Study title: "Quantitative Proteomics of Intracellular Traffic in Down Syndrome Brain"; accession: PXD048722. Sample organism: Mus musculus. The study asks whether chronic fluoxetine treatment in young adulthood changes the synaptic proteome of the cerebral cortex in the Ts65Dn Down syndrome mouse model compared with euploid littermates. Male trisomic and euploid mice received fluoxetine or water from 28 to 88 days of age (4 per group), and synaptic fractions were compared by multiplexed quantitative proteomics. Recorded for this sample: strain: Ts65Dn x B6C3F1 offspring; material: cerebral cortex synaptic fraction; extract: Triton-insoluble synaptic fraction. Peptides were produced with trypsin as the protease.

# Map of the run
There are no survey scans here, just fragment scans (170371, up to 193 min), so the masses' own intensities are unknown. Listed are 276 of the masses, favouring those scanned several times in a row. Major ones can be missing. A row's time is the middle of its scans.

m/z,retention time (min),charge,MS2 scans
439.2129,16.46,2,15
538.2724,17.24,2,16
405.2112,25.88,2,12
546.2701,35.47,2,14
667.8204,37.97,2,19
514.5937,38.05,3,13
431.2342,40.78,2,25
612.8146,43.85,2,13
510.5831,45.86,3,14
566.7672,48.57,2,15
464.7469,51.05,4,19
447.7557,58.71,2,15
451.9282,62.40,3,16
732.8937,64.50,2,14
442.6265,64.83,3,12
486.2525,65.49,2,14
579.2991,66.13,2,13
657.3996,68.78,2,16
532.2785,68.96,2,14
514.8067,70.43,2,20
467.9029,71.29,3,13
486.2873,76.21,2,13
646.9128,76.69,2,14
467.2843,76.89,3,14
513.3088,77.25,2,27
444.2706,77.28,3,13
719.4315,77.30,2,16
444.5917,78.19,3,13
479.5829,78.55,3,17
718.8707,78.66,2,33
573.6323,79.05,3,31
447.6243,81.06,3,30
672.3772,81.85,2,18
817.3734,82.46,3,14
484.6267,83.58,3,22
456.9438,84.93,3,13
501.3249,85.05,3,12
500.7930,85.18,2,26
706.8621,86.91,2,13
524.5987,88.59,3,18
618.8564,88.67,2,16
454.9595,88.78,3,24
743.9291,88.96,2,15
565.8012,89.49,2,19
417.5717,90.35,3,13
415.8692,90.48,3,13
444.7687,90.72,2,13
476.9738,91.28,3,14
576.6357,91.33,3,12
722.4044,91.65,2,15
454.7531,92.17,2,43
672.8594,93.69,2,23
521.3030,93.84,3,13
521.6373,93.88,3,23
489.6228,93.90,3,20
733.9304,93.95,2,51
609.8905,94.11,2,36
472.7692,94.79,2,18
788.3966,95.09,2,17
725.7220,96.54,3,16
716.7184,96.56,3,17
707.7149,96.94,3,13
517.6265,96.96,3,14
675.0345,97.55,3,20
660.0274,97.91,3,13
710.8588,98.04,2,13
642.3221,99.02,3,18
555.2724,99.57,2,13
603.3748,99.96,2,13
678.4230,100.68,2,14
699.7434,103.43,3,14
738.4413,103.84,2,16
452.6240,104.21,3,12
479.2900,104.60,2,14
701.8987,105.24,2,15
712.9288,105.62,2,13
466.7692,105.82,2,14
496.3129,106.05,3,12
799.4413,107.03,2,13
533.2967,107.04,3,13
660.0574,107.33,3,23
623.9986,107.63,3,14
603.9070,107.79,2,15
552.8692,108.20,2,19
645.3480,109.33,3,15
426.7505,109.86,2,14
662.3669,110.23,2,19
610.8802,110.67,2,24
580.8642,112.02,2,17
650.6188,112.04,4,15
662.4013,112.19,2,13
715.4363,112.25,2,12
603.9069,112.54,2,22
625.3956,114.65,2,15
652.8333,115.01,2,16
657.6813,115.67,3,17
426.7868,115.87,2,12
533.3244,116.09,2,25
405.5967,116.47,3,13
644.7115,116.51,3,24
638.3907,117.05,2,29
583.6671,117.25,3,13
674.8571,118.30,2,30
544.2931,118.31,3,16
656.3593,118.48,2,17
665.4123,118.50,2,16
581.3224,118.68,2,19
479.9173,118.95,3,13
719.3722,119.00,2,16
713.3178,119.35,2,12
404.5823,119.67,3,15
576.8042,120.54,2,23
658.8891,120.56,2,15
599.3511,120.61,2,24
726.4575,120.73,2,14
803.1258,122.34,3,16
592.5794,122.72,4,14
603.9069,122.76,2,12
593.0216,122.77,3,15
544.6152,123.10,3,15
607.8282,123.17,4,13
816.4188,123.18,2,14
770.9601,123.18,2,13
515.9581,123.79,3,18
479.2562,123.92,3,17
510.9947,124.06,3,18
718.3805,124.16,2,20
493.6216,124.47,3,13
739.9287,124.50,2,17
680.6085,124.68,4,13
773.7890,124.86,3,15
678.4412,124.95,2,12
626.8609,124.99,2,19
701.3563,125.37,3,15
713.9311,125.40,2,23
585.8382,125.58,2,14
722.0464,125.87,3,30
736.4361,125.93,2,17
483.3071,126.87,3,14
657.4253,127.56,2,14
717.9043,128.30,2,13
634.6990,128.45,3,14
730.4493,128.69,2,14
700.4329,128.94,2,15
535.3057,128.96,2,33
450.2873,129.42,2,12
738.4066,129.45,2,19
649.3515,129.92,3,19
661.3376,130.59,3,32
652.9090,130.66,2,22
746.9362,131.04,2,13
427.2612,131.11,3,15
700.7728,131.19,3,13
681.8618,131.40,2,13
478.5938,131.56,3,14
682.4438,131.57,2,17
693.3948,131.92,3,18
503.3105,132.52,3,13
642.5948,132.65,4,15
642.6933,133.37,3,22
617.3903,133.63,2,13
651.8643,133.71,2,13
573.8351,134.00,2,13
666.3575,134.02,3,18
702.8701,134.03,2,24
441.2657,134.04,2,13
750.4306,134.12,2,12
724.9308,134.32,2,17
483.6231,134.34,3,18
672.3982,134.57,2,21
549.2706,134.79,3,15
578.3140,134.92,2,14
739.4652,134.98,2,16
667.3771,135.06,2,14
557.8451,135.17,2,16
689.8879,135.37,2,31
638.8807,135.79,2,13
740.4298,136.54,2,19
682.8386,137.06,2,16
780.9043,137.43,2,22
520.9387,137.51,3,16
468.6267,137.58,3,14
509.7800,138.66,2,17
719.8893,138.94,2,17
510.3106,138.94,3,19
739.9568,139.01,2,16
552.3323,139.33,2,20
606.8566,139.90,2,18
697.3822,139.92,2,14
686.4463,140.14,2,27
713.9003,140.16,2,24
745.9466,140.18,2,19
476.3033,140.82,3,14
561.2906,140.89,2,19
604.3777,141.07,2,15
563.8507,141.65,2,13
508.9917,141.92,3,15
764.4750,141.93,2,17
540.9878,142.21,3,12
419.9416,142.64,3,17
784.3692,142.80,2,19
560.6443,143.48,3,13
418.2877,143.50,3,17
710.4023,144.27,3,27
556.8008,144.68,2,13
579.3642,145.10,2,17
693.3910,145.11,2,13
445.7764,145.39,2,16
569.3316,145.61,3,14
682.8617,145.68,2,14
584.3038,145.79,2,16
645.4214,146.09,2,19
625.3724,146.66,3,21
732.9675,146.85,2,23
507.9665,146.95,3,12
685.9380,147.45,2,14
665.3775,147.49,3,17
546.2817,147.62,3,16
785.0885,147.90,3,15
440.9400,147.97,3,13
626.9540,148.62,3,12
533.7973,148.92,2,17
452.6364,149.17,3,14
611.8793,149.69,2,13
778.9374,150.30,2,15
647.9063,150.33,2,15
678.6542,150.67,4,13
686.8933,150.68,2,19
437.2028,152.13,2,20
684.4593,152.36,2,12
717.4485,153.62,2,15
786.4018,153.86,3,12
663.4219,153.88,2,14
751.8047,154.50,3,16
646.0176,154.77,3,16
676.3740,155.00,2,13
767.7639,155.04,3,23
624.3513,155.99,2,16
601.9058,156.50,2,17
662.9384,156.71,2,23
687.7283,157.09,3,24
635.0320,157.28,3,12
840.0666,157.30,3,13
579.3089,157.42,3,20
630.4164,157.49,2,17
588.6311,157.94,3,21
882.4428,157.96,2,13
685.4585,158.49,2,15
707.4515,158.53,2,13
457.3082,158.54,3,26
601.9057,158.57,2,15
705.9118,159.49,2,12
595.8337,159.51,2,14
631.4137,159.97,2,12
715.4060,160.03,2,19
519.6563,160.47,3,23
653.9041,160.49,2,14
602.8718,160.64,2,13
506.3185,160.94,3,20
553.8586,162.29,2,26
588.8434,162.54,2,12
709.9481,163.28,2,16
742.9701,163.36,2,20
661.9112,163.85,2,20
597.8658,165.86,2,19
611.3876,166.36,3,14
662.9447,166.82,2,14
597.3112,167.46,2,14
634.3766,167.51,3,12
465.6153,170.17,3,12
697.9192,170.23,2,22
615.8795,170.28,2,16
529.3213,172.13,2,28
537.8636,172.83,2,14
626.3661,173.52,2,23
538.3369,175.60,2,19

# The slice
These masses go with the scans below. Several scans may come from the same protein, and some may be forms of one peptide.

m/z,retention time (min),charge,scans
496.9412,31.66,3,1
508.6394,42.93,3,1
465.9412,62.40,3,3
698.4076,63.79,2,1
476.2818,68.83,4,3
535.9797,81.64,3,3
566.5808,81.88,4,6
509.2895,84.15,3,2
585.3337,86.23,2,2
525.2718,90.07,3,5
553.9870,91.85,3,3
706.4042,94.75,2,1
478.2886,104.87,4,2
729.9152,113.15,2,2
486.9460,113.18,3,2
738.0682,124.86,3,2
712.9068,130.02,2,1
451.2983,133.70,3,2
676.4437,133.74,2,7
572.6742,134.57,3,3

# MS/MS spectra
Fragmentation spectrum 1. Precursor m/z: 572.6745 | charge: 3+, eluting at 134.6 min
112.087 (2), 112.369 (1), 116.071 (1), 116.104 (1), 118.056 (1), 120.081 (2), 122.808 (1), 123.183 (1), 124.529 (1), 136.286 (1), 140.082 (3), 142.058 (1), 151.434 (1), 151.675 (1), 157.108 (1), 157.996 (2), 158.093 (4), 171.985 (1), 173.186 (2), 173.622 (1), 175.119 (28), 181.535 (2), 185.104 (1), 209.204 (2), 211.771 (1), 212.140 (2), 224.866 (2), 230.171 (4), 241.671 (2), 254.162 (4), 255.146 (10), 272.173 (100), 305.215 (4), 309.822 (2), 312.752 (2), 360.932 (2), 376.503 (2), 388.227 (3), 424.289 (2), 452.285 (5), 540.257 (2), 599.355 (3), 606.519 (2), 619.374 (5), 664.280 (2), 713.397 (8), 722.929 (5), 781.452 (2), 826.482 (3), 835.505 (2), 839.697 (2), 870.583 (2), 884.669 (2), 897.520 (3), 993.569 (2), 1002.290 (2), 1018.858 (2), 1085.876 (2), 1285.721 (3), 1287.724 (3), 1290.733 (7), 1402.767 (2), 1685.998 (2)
Peak identities:
175.12 y1 +R
272.17 y2 +P
452.29 b1 +(+304.21)-F
599.36 b2 +F
713.40 b3 +N
826.48 b4 +I
897.52 b5 +A
722.93 b7^2+ +K(+304.21)D
157.11 y1-H2O
158.09 y1-NH3
254.16 y2-H2O
255.15 y2-NH3
424.29 a1
619.37 internal AK(+304.21)D
112.09 R-NH3 immonium
120.08 F immonium
305.22 cleaved tag
What it could be: {"(+304.21)-FFNIAK(+304.21)DPR": "secure, 99%"}
Source protein: Neurofascin (Nfasc, Q810U3)

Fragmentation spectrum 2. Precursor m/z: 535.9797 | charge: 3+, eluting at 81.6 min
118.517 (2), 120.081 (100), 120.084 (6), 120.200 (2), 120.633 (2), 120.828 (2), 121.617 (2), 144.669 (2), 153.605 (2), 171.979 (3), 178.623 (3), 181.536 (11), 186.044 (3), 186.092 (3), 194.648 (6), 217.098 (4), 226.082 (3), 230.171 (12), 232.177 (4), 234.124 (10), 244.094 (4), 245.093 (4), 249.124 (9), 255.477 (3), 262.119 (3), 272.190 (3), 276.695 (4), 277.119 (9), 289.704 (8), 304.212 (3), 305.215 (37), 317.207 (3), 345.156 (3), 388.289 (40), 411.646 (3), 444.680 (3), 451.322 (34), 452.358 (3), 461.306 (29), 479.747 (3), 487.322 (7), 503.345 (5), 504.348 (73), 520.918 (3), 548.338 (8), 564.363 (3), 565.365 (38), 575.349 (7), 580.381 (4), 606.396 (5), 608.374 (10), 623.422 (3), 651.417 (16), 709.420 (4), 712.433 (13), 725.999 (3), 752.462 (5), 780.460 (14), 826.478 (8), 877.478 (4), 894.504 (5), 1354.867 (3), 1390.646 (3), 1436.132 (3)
Peak identities:
451.32 y1 +K(+304.21)
565.37 y2 +N
712.43 y3 +F
826.48 y4 +N
504.35 b2 +AK(+304.21)
651.42 b3 +F
780.46 b4 +E
894.50 b5 +N
548.34 y2-NH3
487.32 b2-NH3
317.21 b3-H2O^2+
877.48 b5-NH3
623.42 a3
752.46 a4
226.08 internal EN-H2O
234.12 internal NF-CO
244.09 internal EN
249.12 internal FE-CO
262.12 internal NF
277.12 internal FE
580.38 internal K(+304.21)F
709.42 internal K(+304.21)FE
120.08 F immonium
305.22 cleaved tag
What it could be: {"AK(+304.21)FENFNK(+304.21)": "secure, 99%"}
Source protein: Neurofascin (Nfasc, Q810U3)

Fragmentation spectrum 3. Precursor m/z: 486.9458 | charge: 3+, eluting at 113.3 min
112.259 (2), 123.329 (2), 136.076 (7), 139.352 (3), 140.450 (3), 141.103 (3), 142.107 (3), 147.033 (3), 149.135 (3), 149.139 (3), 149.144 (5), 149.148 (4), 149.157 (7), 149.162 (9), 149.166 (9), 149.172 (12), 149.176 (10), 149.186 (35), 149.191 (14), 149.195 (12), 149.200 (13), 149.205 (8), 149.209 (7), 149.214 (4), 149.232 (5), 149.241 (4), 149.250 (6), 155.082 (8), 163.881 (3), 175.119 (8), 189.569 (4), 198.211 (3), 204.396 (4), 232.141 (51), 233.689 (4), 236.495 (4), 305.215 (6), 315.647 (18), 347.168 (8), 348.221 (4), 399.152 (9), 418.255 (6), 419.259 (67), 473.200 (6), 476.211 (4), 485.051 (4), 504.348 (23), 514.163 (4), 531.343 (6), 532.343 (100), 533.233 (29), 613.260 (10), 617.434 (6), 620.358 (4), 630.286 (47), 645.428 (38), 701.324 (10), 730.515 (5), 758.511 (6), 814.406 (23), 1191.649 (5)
Peak identities:
175.12 y1 +R
232.14 y2 +G
347.17 y3 +D
476.21 y4 +E
533.23 y5 +G
630.29 y6 +P
315.65 y6^2+
701.32 y7 +A
814.41 y8 +L
419.26 b1 +(+304.21)-N
532.34 b2 +L
645.43 b3 +I
758.51 b4 +L
613.26 y6-NH3
504.35 a2
617.43 a3
730.52 a4
155.08 internal PG
399.15 internal PGED
305.22 cleaved tag
What it could be: {"(+304.21)-NLILAPGEDGR": "secure, 99%"}
Source protein: Neurofascin (Nfasc, Q810U3)

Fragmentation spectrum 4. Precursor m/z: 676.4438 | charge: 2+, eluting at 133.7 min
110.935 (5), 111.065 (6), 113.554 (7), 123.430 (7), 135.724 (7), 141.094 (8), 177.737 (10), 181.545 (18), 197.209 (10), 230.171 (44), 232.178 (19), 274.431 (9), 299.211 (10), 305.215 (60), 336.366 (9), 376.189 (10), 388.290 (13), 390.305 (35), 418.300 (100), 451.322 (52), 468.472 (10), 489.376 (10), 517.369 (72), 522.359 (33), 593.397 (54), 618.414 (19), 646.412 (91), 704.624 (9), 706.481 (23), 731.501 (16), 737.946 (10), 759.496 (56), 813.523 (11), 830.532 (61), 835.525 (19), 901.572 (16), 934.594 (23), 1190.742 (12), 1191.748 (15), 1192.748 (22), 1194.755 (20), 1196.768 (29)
Peak identities:
451.32 y1 +K(+304.21)
522.36 y2 +A
593.40 y3 +A
706.48 y4 +I
835.53 y5 +E
934.59 y6 +V
418.30 b1 +(+304.21)-L
517.37 b2 +V
646.41 b3 +E
759.50 b4 +I
830.53 b5 +A
901.57 b6 +A
390.31 a1
489.38 a2
618.41 a3
731.50 a4
305.22 cleaved tag
What it could be: {"(+304.21)-LVEIAAK(+304.21)": "secure, 99%"}
Source protein: Peroxisomal acyl-coenzyme A oxidase 1 (Acox1, Q9R0H0)

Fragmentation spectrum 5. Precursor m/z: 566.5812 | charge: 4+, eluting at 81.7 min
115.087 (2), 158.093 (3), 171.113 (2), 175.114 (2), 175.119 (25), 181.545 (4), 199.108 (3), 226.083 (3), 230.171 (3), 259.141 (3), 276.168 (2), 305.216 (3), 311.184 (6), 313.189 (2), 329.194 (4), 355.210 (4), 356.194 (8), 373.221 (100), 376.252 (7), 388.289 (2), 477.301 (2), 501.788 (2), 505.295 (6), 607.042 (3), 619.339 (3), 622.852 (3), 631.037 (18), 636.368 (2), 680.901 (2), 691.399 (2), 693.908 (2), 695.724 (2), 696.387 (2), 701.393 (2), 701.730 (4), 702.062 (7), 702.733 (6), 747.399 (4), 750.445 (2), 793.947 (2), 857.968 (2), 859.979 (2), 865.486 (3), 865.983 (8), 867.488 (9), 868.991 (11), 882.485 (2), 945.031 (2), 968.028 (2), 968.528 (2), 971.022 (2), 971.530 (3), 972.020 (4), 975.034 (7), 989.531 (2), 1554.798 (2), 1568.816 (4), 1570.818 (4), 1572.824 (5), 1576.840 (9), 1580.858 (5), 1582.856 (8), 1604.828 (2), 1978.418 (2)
Peak identities:
175.12 y1 +R
276.17 y2 +T
373.22 y3 +P
376.25 b1 +(+304.21)-A
505.30 b2 +E
619.34 b3 +N
747.40 b4 +Q
501.79 b6^2+ +VR
622.85 b8^2+ +LE
631.04 b11^3+ +VK(+304.21)D
158.09 y1-NH3
259.14 y2-NH3
355.21 y3-H2O
356.19 y3-NH3
750.45 y10-NH3^2+
477.30 a2
171.11 internal PT-CO
199.11 internal PT
305.22 cleaved tag
What it could be: {"(+304.21)-AENQVRLEVK(+304.21)DPTR": "secure, 99%"}
Source protein: Neurofascin (Nfasc, Q810U3)

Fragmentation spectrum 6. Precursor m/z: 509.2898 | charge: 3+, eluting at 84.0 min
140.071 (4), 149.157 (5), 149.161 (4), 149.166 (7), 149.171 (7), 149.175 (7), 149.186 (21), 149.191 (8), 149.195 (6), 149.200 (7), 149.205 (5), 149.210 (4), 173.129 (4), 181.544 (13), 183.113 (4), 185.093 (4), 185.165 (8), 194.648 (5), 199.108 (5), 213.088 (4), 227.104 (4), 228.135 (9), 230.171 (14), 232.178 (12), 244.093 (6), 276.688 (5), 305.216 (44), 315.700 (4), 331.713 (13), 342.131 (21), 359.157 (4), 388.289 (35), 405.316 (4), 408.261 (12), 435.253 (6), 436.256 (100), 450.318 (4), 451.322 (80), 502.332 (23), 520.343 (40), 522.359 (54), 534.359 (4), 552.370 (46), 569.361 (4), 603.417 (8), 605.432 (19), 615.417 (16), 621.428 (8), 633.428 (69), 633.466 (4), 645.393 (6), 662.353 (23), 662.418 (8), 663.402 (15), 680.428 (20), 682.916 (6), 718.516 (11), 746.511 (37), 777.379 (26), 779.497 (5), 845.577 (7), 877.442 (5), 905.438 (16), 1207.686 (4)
Peak identities:
451.32 y1 +K(+304.21)
522.36 y2 +A
621.43 y3 +V
436.26 b1 +(+304.21)-M
662.35 b3 +PE
777.38 b4 +D
905.44 b5 +Q
603.42 y3-H2O
408.26 a1
877.44 a5
342.13 internal PED
305.22 cleaved tag
What it could be: {"(+304.21)-MPEDQVAK(+304.21)": "secure, 99%"}
Source protein: Neurofascin (Nfasc, Q810U3)

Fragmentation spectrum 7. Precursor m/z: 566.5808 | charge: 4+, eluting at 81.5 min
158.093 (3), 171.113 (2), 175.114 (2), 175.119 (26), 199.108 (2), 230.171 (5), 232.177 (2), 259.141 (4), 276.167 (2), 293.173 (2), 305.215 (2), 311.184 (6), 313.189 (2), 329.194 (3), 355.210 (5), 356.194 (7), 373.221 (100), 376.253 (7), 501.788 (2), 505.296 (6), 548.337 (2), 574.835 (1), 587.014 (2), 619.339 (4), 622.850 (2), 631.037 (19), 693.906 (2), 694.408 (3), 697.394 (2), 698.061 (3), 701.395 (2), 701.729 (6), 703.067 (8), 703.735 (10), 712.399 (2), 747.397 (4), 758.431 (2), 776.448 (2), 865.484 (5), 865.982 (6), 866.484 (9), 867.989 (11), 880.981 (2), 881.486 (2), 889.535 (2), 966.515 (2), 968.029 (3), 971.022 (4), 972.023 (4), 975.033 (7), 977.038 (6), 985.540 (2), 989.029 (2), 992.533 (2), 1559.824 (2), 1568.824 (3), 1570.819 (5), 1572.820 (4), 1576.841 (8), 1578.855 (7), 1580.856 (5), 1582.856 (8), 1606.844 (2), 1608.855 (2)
The same precursor as scan 5 and at about the same time. Recurring here: scan 5's b3, b4, b6^2+, b8^2+, b11^3+, y1, y2 and y3.
Peak identities:
175.12 y1 +R
276.17 y2 +T
373.22 y3 +P
574.84 y7^2+
587.01 y12^3+
376.25 b1 +(+304.21)-A
505.30 b2 +E
619.34 b3 +N
747.40 b4 +Q
501.79 b6^2+ +VR
622.85 b8^2+ +LE
631.04 b11^3+ +VK(+304.21)D
158.09 y1-NH3
259.14 y2-NH3
355.21 y3-H2O
356.19 y3-NH3
985.54 b6-NH3
171.11 internal PT-CO
199.11 internal PT
548.34 internal K(+304.21)D
776.45 internal EVK(+304.21)D
305.22 cleaved tag
What it could be: {"(+304.21)-AENQVRLEVK(+304.21)DPTR": "secure, 99%"}
Source protein: Neurofascin (Nfasc, Q810U3)

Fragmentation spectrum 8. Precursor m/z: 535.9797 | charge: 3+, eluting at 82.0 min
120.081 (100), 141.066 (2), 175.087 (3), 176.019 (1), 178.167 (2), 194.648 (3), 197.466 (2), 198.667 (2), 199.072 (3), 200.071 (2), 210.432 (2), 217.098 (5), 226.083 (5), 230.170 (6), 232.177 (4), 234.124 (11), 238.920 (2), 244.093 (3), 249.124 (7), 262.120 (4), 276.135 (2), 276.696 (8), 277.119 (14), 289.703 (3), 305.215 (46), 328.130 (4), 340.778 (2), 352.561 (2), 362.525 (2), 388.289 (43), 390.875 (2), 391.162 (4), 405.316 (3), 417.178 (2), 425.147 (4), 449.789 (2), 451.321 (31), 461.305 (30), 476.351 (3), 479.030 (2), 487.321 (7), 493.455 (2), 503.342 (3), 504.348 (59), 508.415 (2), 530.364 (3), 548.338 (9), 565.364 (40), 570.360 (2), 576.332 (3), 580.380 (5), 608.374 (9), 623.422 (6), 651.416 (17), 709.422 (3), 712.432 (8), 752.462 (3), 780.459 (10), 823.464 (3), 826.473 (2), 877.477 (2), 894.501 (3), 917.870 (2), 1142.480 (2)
Same precursor as scan 2 and at about the same time. Recurring here: scan 2's b2, b3, b4, b5, y1, y2, y3 and y4.
Peak identities:
451.32 y1 +K(+304.21)
565.36 y2 +N
712.43 y3 +F
826.47 y4 +N
504.35 b2 +AK(+304.21)
651.42 b3 +F
780.46 b4 +E
894.50 b5 +N
548.34 y2-NH3
487.32 b2-NH3
877.48 b5-NH3
476.35 a2
623.42 a3
752.46 a4
226.08 internal EN-H2O
234.12 internal NF-CO
244.09 internal EN
249.12 internal FE-CO
262.12 internal NF
277.12 internal FE
391.16 internal FEN
580.38 internal K(+304.21)F
709.42 internal K(+304.21)FE
823.46 internal K(+304.21)FEN
120.08 F immonium
305.22 cleaved tag
What it could be: {"AK(+304.21)FENFNK(+304.21)": "secure, 99%"}
Source protein: Neurofascin (Nfasc, Q810U3)

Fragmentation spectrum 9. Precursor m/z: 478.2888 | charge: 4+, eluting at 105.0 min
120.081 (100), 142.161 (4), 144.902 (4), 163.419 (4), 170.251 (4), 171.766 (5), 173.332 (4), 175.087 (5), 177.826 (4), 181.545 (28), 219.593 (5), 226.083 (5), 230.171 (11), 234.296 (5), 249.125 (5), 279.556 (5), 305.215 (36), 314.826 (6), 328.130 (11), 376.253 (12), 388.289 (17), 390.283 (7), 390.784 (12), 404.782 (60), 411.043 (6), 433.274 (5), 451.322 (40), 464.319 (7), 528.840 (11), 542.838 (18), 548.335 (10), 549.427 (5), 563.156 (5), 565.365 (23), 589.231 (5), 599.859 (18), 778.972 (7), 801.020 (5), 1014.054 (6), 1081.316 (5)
Peak identities:
451.32 y1 +K(+304.21)
565.37 y2 +N
376.25 b1 +(+304.21)-A
404.78 b2^2+ +K(+304.21)
542.84 b4^2+ +FE
599.86 b5^2+ +N
548.34 y2-NH3
120.08 F immonium
305.22 cleaved tag
What it could be: {"(+304.21)-AK(+304.21)FENFNK(+304.21)": "secure, 99%"}
Source protein: Neurofascin (Nfasc, Q810U3)

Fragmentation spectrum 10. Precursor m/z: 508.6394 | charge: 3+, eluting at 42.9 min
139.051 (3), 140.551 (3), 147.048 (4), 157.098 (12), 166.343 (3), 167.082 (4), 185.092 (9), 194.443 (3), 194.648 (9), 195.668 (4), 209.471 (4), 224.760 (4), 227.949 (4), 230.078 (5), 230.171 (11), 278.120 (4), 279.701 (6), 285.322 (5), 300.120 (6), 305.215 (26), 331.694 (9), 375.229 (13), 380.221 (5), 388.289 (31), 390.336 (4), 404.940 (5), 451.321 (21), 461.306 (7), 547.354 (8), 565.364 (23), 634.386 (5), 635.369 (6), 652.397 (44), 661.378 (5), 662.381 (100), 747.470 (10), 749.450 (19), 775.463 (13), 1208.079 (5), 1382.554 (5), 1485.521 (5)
Peak identities:
451.32 y1 +K(+304.21)
565.36 y2 +N
652.40 y3 +S
749.45 y4 +P
375.23 y4^2+
547.35 b3 +K(+304.21)GG
662.38 b4 +D
331.69 b4^2+
775.46 b5 +L
634.39 y3-H2O
635.37 y3-NH3
747.47 a5
157.10 internal PS-CO
167.08 internal PS-H2O
185.09 internal PS
230.08 internal GGD
305.22 cleaved tag
What it could be: {"K(+304.21)GGDLPSNK(+304.21)": "probable, 90%", "(+304.21)-KGGDLPSNK(+304.21)": "outside chance, 5%"}
Source protein: Neurofascin (Nfasc, Q810U3)

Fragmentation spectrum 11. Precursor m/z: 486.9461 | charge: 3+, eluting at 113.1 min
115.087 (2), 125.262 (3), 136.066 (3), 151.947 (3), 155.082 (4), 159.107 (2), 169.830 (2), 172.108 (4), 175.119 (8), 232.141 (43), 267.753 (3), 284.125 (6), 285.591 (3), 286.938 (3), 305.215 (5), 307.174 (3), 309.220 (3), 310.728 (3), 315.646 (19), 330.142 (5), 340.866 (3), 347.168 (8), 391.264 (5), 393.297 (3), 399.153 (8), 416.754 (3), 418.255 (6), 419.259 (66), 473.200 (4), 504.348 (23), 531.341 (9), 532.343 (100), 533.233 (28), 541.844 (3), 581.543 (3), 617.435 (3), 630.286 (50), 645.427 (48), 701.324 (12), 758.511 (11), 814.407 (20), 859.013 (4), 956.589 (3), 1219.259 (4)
The same precursor as scan 3 and at about the same time. Shared peaks include scan 3's y1, y2, y3, y5, y6, y6^2+, y7 and y8.
Peak identities:
175.12 y1 +R
232.14 y2 +G
347.17 y3 +D
533.23 y5 +GE
630.29 y6 +P
315.65 y6^2+
701.32 y7 +A
814.41 y8 +L
419.26 b1 +(+304.21)-N
532.34 b2 +L
645.43 b3 +I
758.51 b4 +L
330.14 y3-NH3
391.26 a1
504.35 a2
617.44 a3
155.08 internal PG
284.13 internal PGE
399.15 internal PGED
305.22 cleaved tag
What it could be: {"(+304.21)-NLILAPGEDGR": "secure, 99%"}
Source protein: Neurofascin (Nfasc, Q810U3)

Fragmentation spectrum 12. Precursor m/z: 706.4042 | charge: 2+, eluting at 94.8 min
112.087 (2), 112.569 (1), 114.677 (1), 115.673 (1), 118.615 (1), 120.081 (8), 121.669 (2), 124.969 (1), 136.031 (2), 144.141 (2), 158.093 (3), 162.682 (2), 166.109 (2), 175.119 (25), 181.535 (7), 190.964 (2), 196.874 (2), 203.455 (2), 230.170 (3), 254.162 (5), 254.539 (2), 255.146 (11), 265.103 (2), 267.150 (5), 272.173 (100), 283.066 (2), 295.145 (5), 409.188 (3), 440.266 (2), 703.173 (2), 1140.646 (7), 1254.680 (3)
Relative to scan 1, this peptide measures about 304.21 Da lighter. The peaks in common include scan 1's y1 and y2. Shifted by that mass: scan 1's b2 to 295.15, b3 to 409.19.
Peak identities:
175.12 y1 +R
272.17 y2 +P
295.15 b2 +FF
409.19 b3 +N
1140.65 b7
158.09 y1-NH3
254.16 y2-H2O
255.15 y2-NH3
267.15 a2
112.09 R-NH3 immonium
120.08 F immonium
What it could be: {"FFNIAK(+304.21)DPR": "secure, 98%"}
Source protein: Neurofascin (Nfasc, Q810U3)

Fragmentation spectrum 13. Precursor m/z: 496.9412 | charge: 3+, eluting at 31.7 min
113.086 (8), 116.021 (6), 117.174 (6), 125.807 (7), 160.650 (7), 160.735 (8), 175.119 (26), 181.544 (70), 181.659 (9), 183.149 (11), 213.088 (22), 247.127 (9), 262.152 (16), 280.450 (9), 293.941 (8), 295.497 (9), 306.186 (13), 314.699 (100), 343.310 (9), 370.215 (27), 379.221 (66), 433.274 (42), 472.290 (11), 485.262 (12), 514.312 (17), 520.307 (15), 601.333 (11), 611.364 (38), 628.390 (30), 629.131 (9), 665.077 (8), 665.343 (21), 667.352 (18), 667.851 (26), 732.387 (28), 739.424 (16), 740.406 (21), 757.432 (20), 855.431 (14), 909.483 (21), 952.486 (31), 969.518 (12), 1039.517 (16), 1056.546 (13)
Peak identities:
175.12 y1 +R
262.15 y2 +S
628.39 y5 +PLR
314.70 y5^2+
757.43 y6 +E
379.22 y6^2+
969.52 y8 +PD
485.26 y8^2+
1056.55 y9 +S
433.27 b1 +(+304.21)-Q
520.31 b2 +S
732.39 b4 +PD
514.31 y4-NH3
611.36 y5-NH3
306.19 y5-NH3^2+
739.42 y6-H2O
740.41 y6-NH3
370.22 y6-H2O^2+
855.43 y7-NH3
952.49 y8-NH3
1039.52 y9-NH3
213.09 internal PD
What it could be: {"(+304.21)-QSPDEPLRSR": "secure, 99%"}
Source protein: TAR DNA-binding protein 43 (Tardbp, Q921F2)

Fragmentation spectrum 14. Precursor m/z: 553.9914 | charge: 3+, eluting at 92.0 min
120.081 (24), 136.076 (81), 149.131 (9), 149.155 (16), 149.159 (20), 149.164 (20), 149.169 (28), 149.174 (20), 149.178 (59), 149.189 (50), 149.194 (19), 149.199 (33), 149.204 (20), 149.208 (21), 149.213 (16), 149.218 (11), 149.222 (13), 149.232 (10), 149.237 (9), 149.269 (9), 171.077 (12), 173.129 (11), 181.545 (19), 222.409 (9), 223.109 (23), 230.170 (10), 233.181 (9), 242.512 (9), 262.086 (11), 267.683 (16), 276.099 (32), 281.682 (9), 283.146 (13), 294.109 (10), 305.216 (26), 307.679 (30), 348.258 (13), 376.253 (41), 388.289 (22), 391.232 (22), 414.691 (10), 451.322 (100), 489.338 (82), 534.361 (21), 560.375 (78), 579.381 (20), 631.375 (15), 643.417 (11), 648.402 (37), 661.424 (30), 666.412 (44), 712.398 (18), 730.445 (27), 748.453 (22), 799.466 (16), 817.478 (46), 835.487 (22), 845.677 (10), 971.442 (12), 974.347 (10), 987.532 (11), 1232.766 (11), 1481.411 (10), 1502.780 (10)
Peak identities:
451.32 y1 +K(+304.21)
712.40 y3 +NM(+15.99)
376.25 b1 +(+304.21)-A
489.34 b2 +L
560.38 b3 +A
661.42 b4 +T
748.45 b5 +S
835.49 b6 +S
534.36 y2-CH4SO
648.40 y3-CH4SO
643.42 b4-H2O
730.45 b5-H2O
817.48 b6-H2O
348.26 a1
305.22 cleaved tag
What it could be: {"(+304.21)-ALATSSINM(+15.99)K(+304.21)": "secure, 99%"}
Source protein: EH domain-binding protein 1 (Ehbp1, Q69ZW3)

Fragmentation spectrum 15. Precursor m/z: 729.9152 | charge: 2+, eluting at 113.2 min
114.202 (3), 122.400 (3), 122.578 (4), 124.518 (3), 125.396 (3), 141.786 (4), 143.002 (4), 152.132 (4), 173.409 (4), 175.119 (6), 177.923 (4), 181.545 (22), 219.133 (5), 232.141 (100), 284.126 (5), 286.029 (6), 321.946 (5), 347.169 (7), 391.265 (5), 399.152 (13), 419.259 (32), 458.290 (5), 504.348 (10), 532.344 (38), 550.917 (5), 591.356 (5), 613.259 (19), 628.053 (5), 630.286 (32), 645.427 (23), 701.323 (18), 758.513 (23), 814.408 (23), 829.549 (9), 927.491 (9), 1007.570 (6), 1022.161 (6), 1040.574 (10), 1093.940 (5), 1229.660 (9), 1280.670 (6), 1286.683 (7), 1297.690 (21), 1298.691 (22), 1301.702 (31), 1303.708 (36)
Same neutral mass as scan 3, at another charge and at about the same time. Recurring here: scan 3's b3, b4, y1, y2, y3, y6, y7 and y8.
Peak identities:
175.12 y1 +R
232.14 y2 +G
347.17 y3 +D
630.29 y6 +PGE
701.32 y7 +A
814.41 y8 +L
927.49 y9 +I
1040.57 y10 +L
419.26 b1 +(+304.21)-N
532.34 b2 +L
645.43 b3 +I
758.51 b4 +L
829.55 b5 +A
613.26 y6-NH3
391.27 a1
504.35 a2
284.13 internal PGE
399.15 internal PGED
What it could be: {"(+304.21)-NLILAPGEDGR": "secure, 99%"}
Source protein: Neurofascin (Nfasc, Q810U3)

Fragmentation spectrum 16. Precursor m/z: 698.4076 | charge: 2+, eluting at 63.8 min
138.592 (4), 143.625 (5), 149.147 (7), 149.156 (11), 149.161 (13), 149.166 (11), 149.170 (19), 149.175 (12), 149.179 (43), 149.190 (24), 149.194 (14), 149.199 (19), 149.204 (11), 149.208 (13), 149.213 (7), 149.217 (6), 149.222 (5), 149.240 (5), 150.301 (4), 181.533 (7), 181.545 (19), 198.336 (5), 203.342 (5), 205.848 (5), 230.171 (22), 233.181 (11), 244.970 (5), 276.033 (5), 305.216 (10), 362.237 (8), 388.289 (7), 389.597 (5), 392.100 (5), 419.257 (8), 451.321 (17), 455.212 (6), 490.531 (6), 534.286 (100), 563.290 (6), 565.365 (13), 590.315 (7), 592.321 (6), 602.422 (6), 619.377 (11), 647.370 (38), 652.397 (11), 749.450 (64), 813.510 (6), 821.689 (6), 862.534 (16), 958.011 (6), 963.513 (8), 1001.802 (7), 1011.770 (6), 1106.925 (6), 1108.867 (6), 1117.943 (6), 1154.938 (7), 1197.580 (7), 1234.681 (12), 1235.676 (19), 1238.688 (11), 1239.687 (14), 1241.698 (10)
Relative to scan 10, the neutral mass is about 128.10 Da lighter. Shared peaks include that scan's y1, y2, y3 and y4. Shifted by that mass: scan 10's b3 to 419.26 (b2 here), b4 to 534.29 (b3 here), b5 to 647.37 (b4 here).
Peak identities:
451.32 y1 +K(+304.21)
565.37 y2 +N
652.40 y3 +S
749.45 y4 +P
862.53 y5 +L
362.24 b1 +(+304.21)-G
419.26 b2 +G
534.29 b3 +D
647.37 b4 +L
619.38 a4
305.22 cleaved tag
What it could be: {"(+304.21)-GGDLPSNK(+304.21)": "secure, 99%"}
Source protein: Neurofascin (Nfasc, Q810U3)

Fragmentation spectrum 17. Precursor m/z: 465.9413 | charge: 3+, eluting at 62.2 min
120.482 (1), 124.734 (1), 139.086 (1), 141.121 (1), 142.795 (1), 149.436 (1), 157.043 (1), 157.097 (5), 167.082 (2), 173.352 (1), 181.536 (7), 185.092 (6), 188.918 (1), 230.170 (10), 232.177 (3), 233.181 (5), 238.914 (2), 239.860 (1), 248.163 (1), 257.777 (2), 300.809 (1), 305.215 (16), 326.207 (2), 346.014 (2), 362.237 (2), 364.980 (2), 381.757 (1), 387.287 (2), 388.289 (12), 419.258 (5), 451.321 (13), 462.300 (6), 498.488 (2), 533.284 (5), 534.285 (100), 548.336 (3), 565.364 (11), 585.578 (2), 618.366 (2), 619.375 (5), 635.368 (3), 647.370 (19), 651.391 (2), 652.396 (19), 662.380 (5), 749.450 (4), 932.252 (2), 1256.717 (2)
Same neutral mass as scan 16, in a different charge state, but 2 min earlier. The peaks in common include that scan's b1, b2, b3, b4, y1, y2, y3 and y4.
Peak identities:
451.32 y1 +K(+304.21)
565.36 y2 +N
652.40 y3 +S
749.45 y4 +P
362.24 b1 +(+304.21)-G
419.26 b2 +G
534.29 b3 +D
647.37 b4 +L
548.34 y2-NH3
635.37 y3-NH3
619.38 a4
157.10 internal PS-CO
167.08 internal PS-H2O
185.09 internal PS
305.22 cleaved tag
What it could be: {"(+304.21)-GGDLPSNK(+304.21)": "secure, 99%"}
Source protein: Neurofascin (Nfasc, Q810U3)

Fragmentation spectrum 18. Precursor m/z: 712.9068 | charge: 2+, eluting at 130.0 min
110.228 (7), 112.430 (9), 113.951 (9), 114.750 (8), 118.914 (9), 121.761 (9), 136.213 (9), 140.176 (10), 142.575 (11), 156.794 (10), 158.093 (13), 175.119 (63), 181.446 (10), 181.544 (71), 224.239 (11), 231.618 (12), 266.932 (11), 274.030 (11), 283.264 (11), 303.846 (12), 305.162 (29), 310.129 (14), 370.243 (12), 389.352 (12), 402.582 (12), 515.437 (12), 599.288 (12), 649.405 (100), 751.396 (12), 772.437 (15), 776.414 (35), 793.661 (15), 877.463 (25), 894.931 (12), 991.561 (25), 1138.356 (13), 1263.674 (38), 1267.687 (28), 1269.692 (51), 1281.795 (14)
Peak identities:
175.12 y1 +R
649.41 y5
991.56 y9
776.41 b5
877.46 b6 +T
158.09 y1-NH3
305.16 y2-NH3
What it could be: {"(+304.21)-EVAGDTIIFR": "probable, 90%"}
Source protein: Neurofascin (Nfasc, Q810U3)

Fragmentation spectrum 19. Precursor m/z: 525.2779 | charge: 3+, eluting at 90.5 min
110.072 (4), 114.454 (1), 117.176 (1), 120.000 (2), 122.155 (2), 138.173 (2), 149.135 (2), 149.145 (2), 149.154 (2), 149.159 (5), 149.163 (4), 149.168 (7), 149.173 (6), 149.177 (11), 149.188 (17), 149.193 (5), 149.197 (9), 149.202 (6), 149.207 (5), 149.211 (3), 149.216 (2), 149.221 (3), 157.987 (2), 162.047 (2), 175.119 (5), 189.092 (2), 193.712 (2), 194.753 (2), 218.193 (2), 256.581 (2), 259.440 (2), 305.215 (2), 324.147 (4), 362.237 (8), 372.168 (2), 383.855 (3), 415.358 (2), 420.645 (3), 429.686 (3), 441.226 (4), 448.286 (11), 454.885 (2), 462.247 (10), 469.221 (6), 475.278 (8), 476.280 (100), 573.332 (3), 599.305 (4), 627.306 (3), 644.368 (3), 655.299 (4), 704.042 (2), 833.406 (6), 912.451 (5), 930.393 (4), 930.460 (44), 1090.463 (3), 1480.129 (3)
Peak identities:
175.12 y1 +R
462.25 y3 +WT
599.31 y4 +H
833.41 y6 +SF
930.46 y7 +P
362.24 b1 +(+304.21)-G
476.28 b2 +N
573.33 b3 +P
644.37 b4 +A
912.45 y7-H2O
448.29 a2
324.15 internal HW
372.17 internal SFH
469.22 internal PSFH
655.30 internal PSFHW
110.07 H immonium
305.22 cleaved tag
What it could be: {"(+304.21)-GNPAPSFHWTR": "secure, 99%"}
Source protein: Neurofascin (Nfasc, Q810U3)

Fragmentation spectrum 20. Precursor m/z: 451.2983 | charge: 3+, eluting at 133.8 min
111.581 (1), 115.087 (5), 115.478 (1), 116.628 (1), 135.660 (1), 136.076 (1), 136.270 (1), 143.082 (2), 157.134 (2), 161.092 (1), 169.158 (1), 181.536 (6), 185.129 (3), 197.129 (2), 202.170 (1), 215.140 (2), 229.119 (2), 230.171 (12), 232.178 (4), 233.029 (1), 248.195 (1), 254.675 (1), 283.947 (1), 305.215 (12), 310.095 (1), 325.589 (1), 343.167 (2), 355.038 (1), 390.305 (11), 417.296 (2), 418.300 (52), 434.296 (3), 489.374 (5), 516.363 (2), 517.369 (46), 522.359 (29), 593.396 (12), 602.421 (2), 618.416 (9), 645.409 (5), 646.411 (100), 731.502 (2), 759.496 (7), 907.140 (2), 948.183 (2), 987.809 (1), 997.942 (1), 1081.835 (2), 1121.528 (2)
The same neutral mass as scan 4, in a different charge state and at about the same time. The peaks in common include scan 4's b1, b2, b3, b4, y2 and y3.
Peak identities:
522.36 y2 +AK(+304.21)
593.40 y3 +A
418.30 b1 +(+304.21)-L
517.37 b2 +V
646.41 b3 +E
759.50 b4 +I
434.30 y1-NH3
390.31 a1
489.37 a2
618.42 a3
731.50 a4
115.09 internal AA-CO
143.08 internal AA
157.13 internal IA-CO
185.13 internal IA
229.12 internal VE
305.22 cleaved tag
What it could be: {"(+304.21)-LVEIAAK(+304.21)": "probable, 90%"}
Source protein: Peroxisomal acyl-coenzyme A oxidase 1 (Acox1, Q9R0H0)

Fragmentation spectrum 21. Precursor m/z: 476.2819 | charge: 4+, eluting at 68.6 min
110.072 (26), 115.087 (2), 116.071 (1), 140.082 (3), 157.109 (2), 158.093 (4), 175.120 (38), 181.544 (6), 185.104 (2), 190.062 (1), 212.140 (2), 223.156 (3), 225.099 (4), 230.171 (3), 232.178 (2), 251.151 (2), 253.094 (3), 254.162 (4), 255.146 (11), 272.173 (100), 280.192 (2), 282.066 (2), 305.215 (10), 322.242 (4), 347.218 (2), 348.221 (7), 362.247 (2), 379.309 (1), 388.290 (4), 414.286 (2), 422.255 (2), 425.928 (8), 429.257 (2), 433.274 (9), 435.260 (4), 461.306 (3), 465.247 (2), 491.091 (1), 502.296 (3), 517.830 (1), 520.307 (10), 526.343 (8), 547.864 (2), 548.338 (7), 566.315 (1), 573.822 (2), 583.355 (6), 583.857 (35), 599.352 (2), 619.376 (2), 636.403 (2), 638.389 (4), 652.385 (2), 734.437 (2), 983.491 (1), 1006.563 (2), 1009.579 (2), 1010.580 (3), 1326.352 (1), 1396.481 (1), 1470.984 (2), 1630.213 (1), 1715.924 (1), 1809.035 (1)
Peak identities:
175.12 y1 +R
272.17 y2 +P
599.35 y5 +IVD
433.27 b1 +(+304.21)-Q
520.31 b2 +S
619.38 b3 +V
526.34 b4^2+ +K(+304.21)
583.86 b5^2+ +D
652.39 b6^2+ +H
435.26 b6^3+
157.11 y1-H2O
158.09 y1-NH3
254.16 y2-H2O
255.15 y2-NH3
502.30 b2-H2O
517.83 b4-NH3^2+
223.16 internal HI-CO
225.10 internal DH-CO
251.15 internal HI
253.09 internal DH
465.25 internal DHIV
548.34 internal K(+304.21)D
734.44 internal SVK(+304.21)D
110.07 H immonium
305.22 cleaved tag
What it could be: {"(+304.21)-QSVK(+304.21)DHIVDPR": "secure, 99%"}
Source protein: Neurofascin (Nfasc, Q810U3)

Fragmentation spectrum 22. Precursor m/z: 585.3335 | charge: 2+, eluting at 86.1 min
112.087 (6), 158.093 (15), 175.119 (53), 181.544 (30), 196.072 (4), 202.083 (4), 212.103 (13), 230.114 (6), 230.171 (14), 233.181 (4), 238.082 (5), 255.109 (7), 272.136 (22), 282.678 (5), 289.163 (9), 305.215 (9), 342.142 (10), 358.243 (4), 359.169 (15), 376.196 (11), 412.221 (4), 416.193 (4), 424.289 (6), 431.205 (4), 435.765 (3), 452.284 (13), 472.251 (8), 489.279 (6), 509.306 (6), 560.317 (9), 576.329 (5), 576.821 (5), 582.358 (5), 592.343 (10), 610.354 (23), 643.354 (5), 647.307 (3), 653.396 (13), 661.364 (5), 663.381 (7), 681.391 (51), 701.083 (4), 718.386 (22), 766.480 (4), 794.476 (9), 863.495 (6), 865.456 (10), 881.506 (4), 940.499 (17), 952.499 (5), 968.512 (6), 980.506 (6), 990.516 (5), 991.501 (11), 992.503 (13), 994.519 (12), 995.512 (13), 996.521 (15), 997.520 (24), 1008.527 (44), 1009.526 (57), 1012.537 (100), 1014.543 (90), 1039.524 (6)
Peak identities:
175.12 y1 +R
289.16 y2 +N
376.20 y3 +S
489.28 y4 +L
560.32 y5 +A
661.36 y6 +T
718.39 y7 +G
452.28 b1 +(+304.21)-F
509.31 b2 +G
610.35 b3 +T
681.39 b4 +A
794.48 b5 +L
881.51 b6 +S
158.09 y1-NH3
272.14 y2-NH3
359.17 y3-NH3
472.25 y4-NH3
643.35 y6-H2O
592.34 b3-H2O
663.38 b4-H2O
863.50 b6-H2O
424.29 a1
582.36 a3
653.40 a4
766.48 a5
576.33 p-H2O^2+
576.82 p-NH3^2+
212.10 internal GTA-H2O
230.11 internal GTA
112.09 R-NH3 immonium
305.22 cleaved tag
What it could be: {"(+304.21)-FGTALSNR": "secure, 99%"}
Source protein: Neurofascin (Nfasc, Q810U3)

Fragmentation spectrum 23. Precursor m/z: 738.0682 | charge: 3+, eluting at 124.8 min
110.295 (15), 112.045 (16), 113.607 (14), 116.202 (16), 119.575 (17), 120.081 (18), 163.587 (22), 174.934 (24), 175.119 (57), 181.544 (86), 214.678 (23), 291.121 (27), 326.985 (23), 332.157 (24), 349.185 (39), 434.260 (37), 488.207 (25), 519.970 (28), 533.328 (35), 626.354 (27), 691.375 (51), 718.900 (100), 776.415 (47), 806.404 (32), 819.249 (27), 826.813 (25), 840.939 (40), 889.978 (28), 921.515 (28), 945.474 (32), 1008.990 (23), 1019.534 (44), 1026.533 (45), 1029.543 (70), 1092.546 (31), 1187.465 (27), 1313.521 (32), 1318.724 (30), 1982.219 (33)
Peak identities:
175.12 y1 +R
349.19 y3 +SS
691.38 y6 +TQI
806.40 y7 +D
718.90 y12^2+
889.98 y16^2+
434.26 b1 +(+304.21)-E
533.33 b2 +V
776.42 b5 +AGD
332.16 y3-NH3
945.47 y8-NH3
1092.55 y9-NH3
1318.72 y11-NH3
120.08 F immonium
What it could be: {"(+304.21)-EVAGDTIIFRDTQISSR": "probable, 90%"}
Source protein: Neurofascin (Nfasc, Q810U3)

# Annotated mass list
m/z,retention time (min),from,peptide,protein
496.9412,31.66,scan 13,(+304.21)-QSPDEPLRSR,Tardbp
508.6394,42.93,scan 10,K(+304.21)GGDLPSNK(+304.21) (site uncertain),Nfasc
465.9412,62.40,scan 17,(+304.21)-GGDLPSNK(+304.21),Nfasc
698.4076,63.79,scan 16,(+304.21)-GGDLPSNK(+304.21),Nfasc
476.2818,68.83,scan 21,(+304.21)-QSVK(+304.21)DHIVDPR,Nfasc
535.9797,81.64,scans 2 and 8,AK(+304.21)FENFNK(+304.21),Nfasc
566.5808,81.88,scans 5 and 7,(+304.21)-AENQVRLEVK(+304.21)DPTR,Nfasc
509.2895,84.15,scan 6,(+304.21)-MPEDQVAK(+304.21),Nfasc
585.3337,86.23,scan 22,(+304.21)-FGTALSNR,Nfasc
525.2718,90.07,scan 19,(+304.21)-GNPAPSFHWTR,Nfasc
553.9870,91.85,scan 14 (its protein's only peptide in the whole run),(+304.21)-ALATSSINM(+15.99)K(+304.21),Ehbp1 (rests on one peptide)
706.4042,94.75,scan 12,FFNIAK(+304.21)DPR,Nfasc
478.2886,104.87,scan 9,(+304.21)-AK(+304.21)FENFNK(+304.21),Nfasc
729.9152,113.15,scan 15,(+304.21)-NLILAPGEDGR,Nfasc
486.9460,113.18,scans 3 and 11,(+304.21)-NLILAPGEDGR,Nfasc
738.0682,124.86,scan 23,(+304.21)-EVAGDTIIFRDTQISSR,Nfasc
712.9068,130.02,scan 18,(+304.21)-EVAGDTIIFR,Nfasc
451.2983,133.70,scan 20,(+304.21)-LVEIAAK(+304.21),Acox1
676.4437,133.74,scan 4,(+304.21)-LVEIAAK(+304.21),Acox1
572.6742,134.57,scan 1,(+304.21)-FFNIAK(+304.21)DPR,Nfasc

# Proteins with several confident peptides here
- Scans 1, 2, 3, 5, 6, 7, 8, 9, 10, 11, 12, 15, 16, 17, 18, 19, 21, 22 and 23: 12 peptides of Neurofascin (Nfasc, Q810U3). These scans cover residues 46-56, 67-77, 81-89, 124-131, 283-299, 345-355, 387-403, 510-523 and 527-534 of its 1240 residues.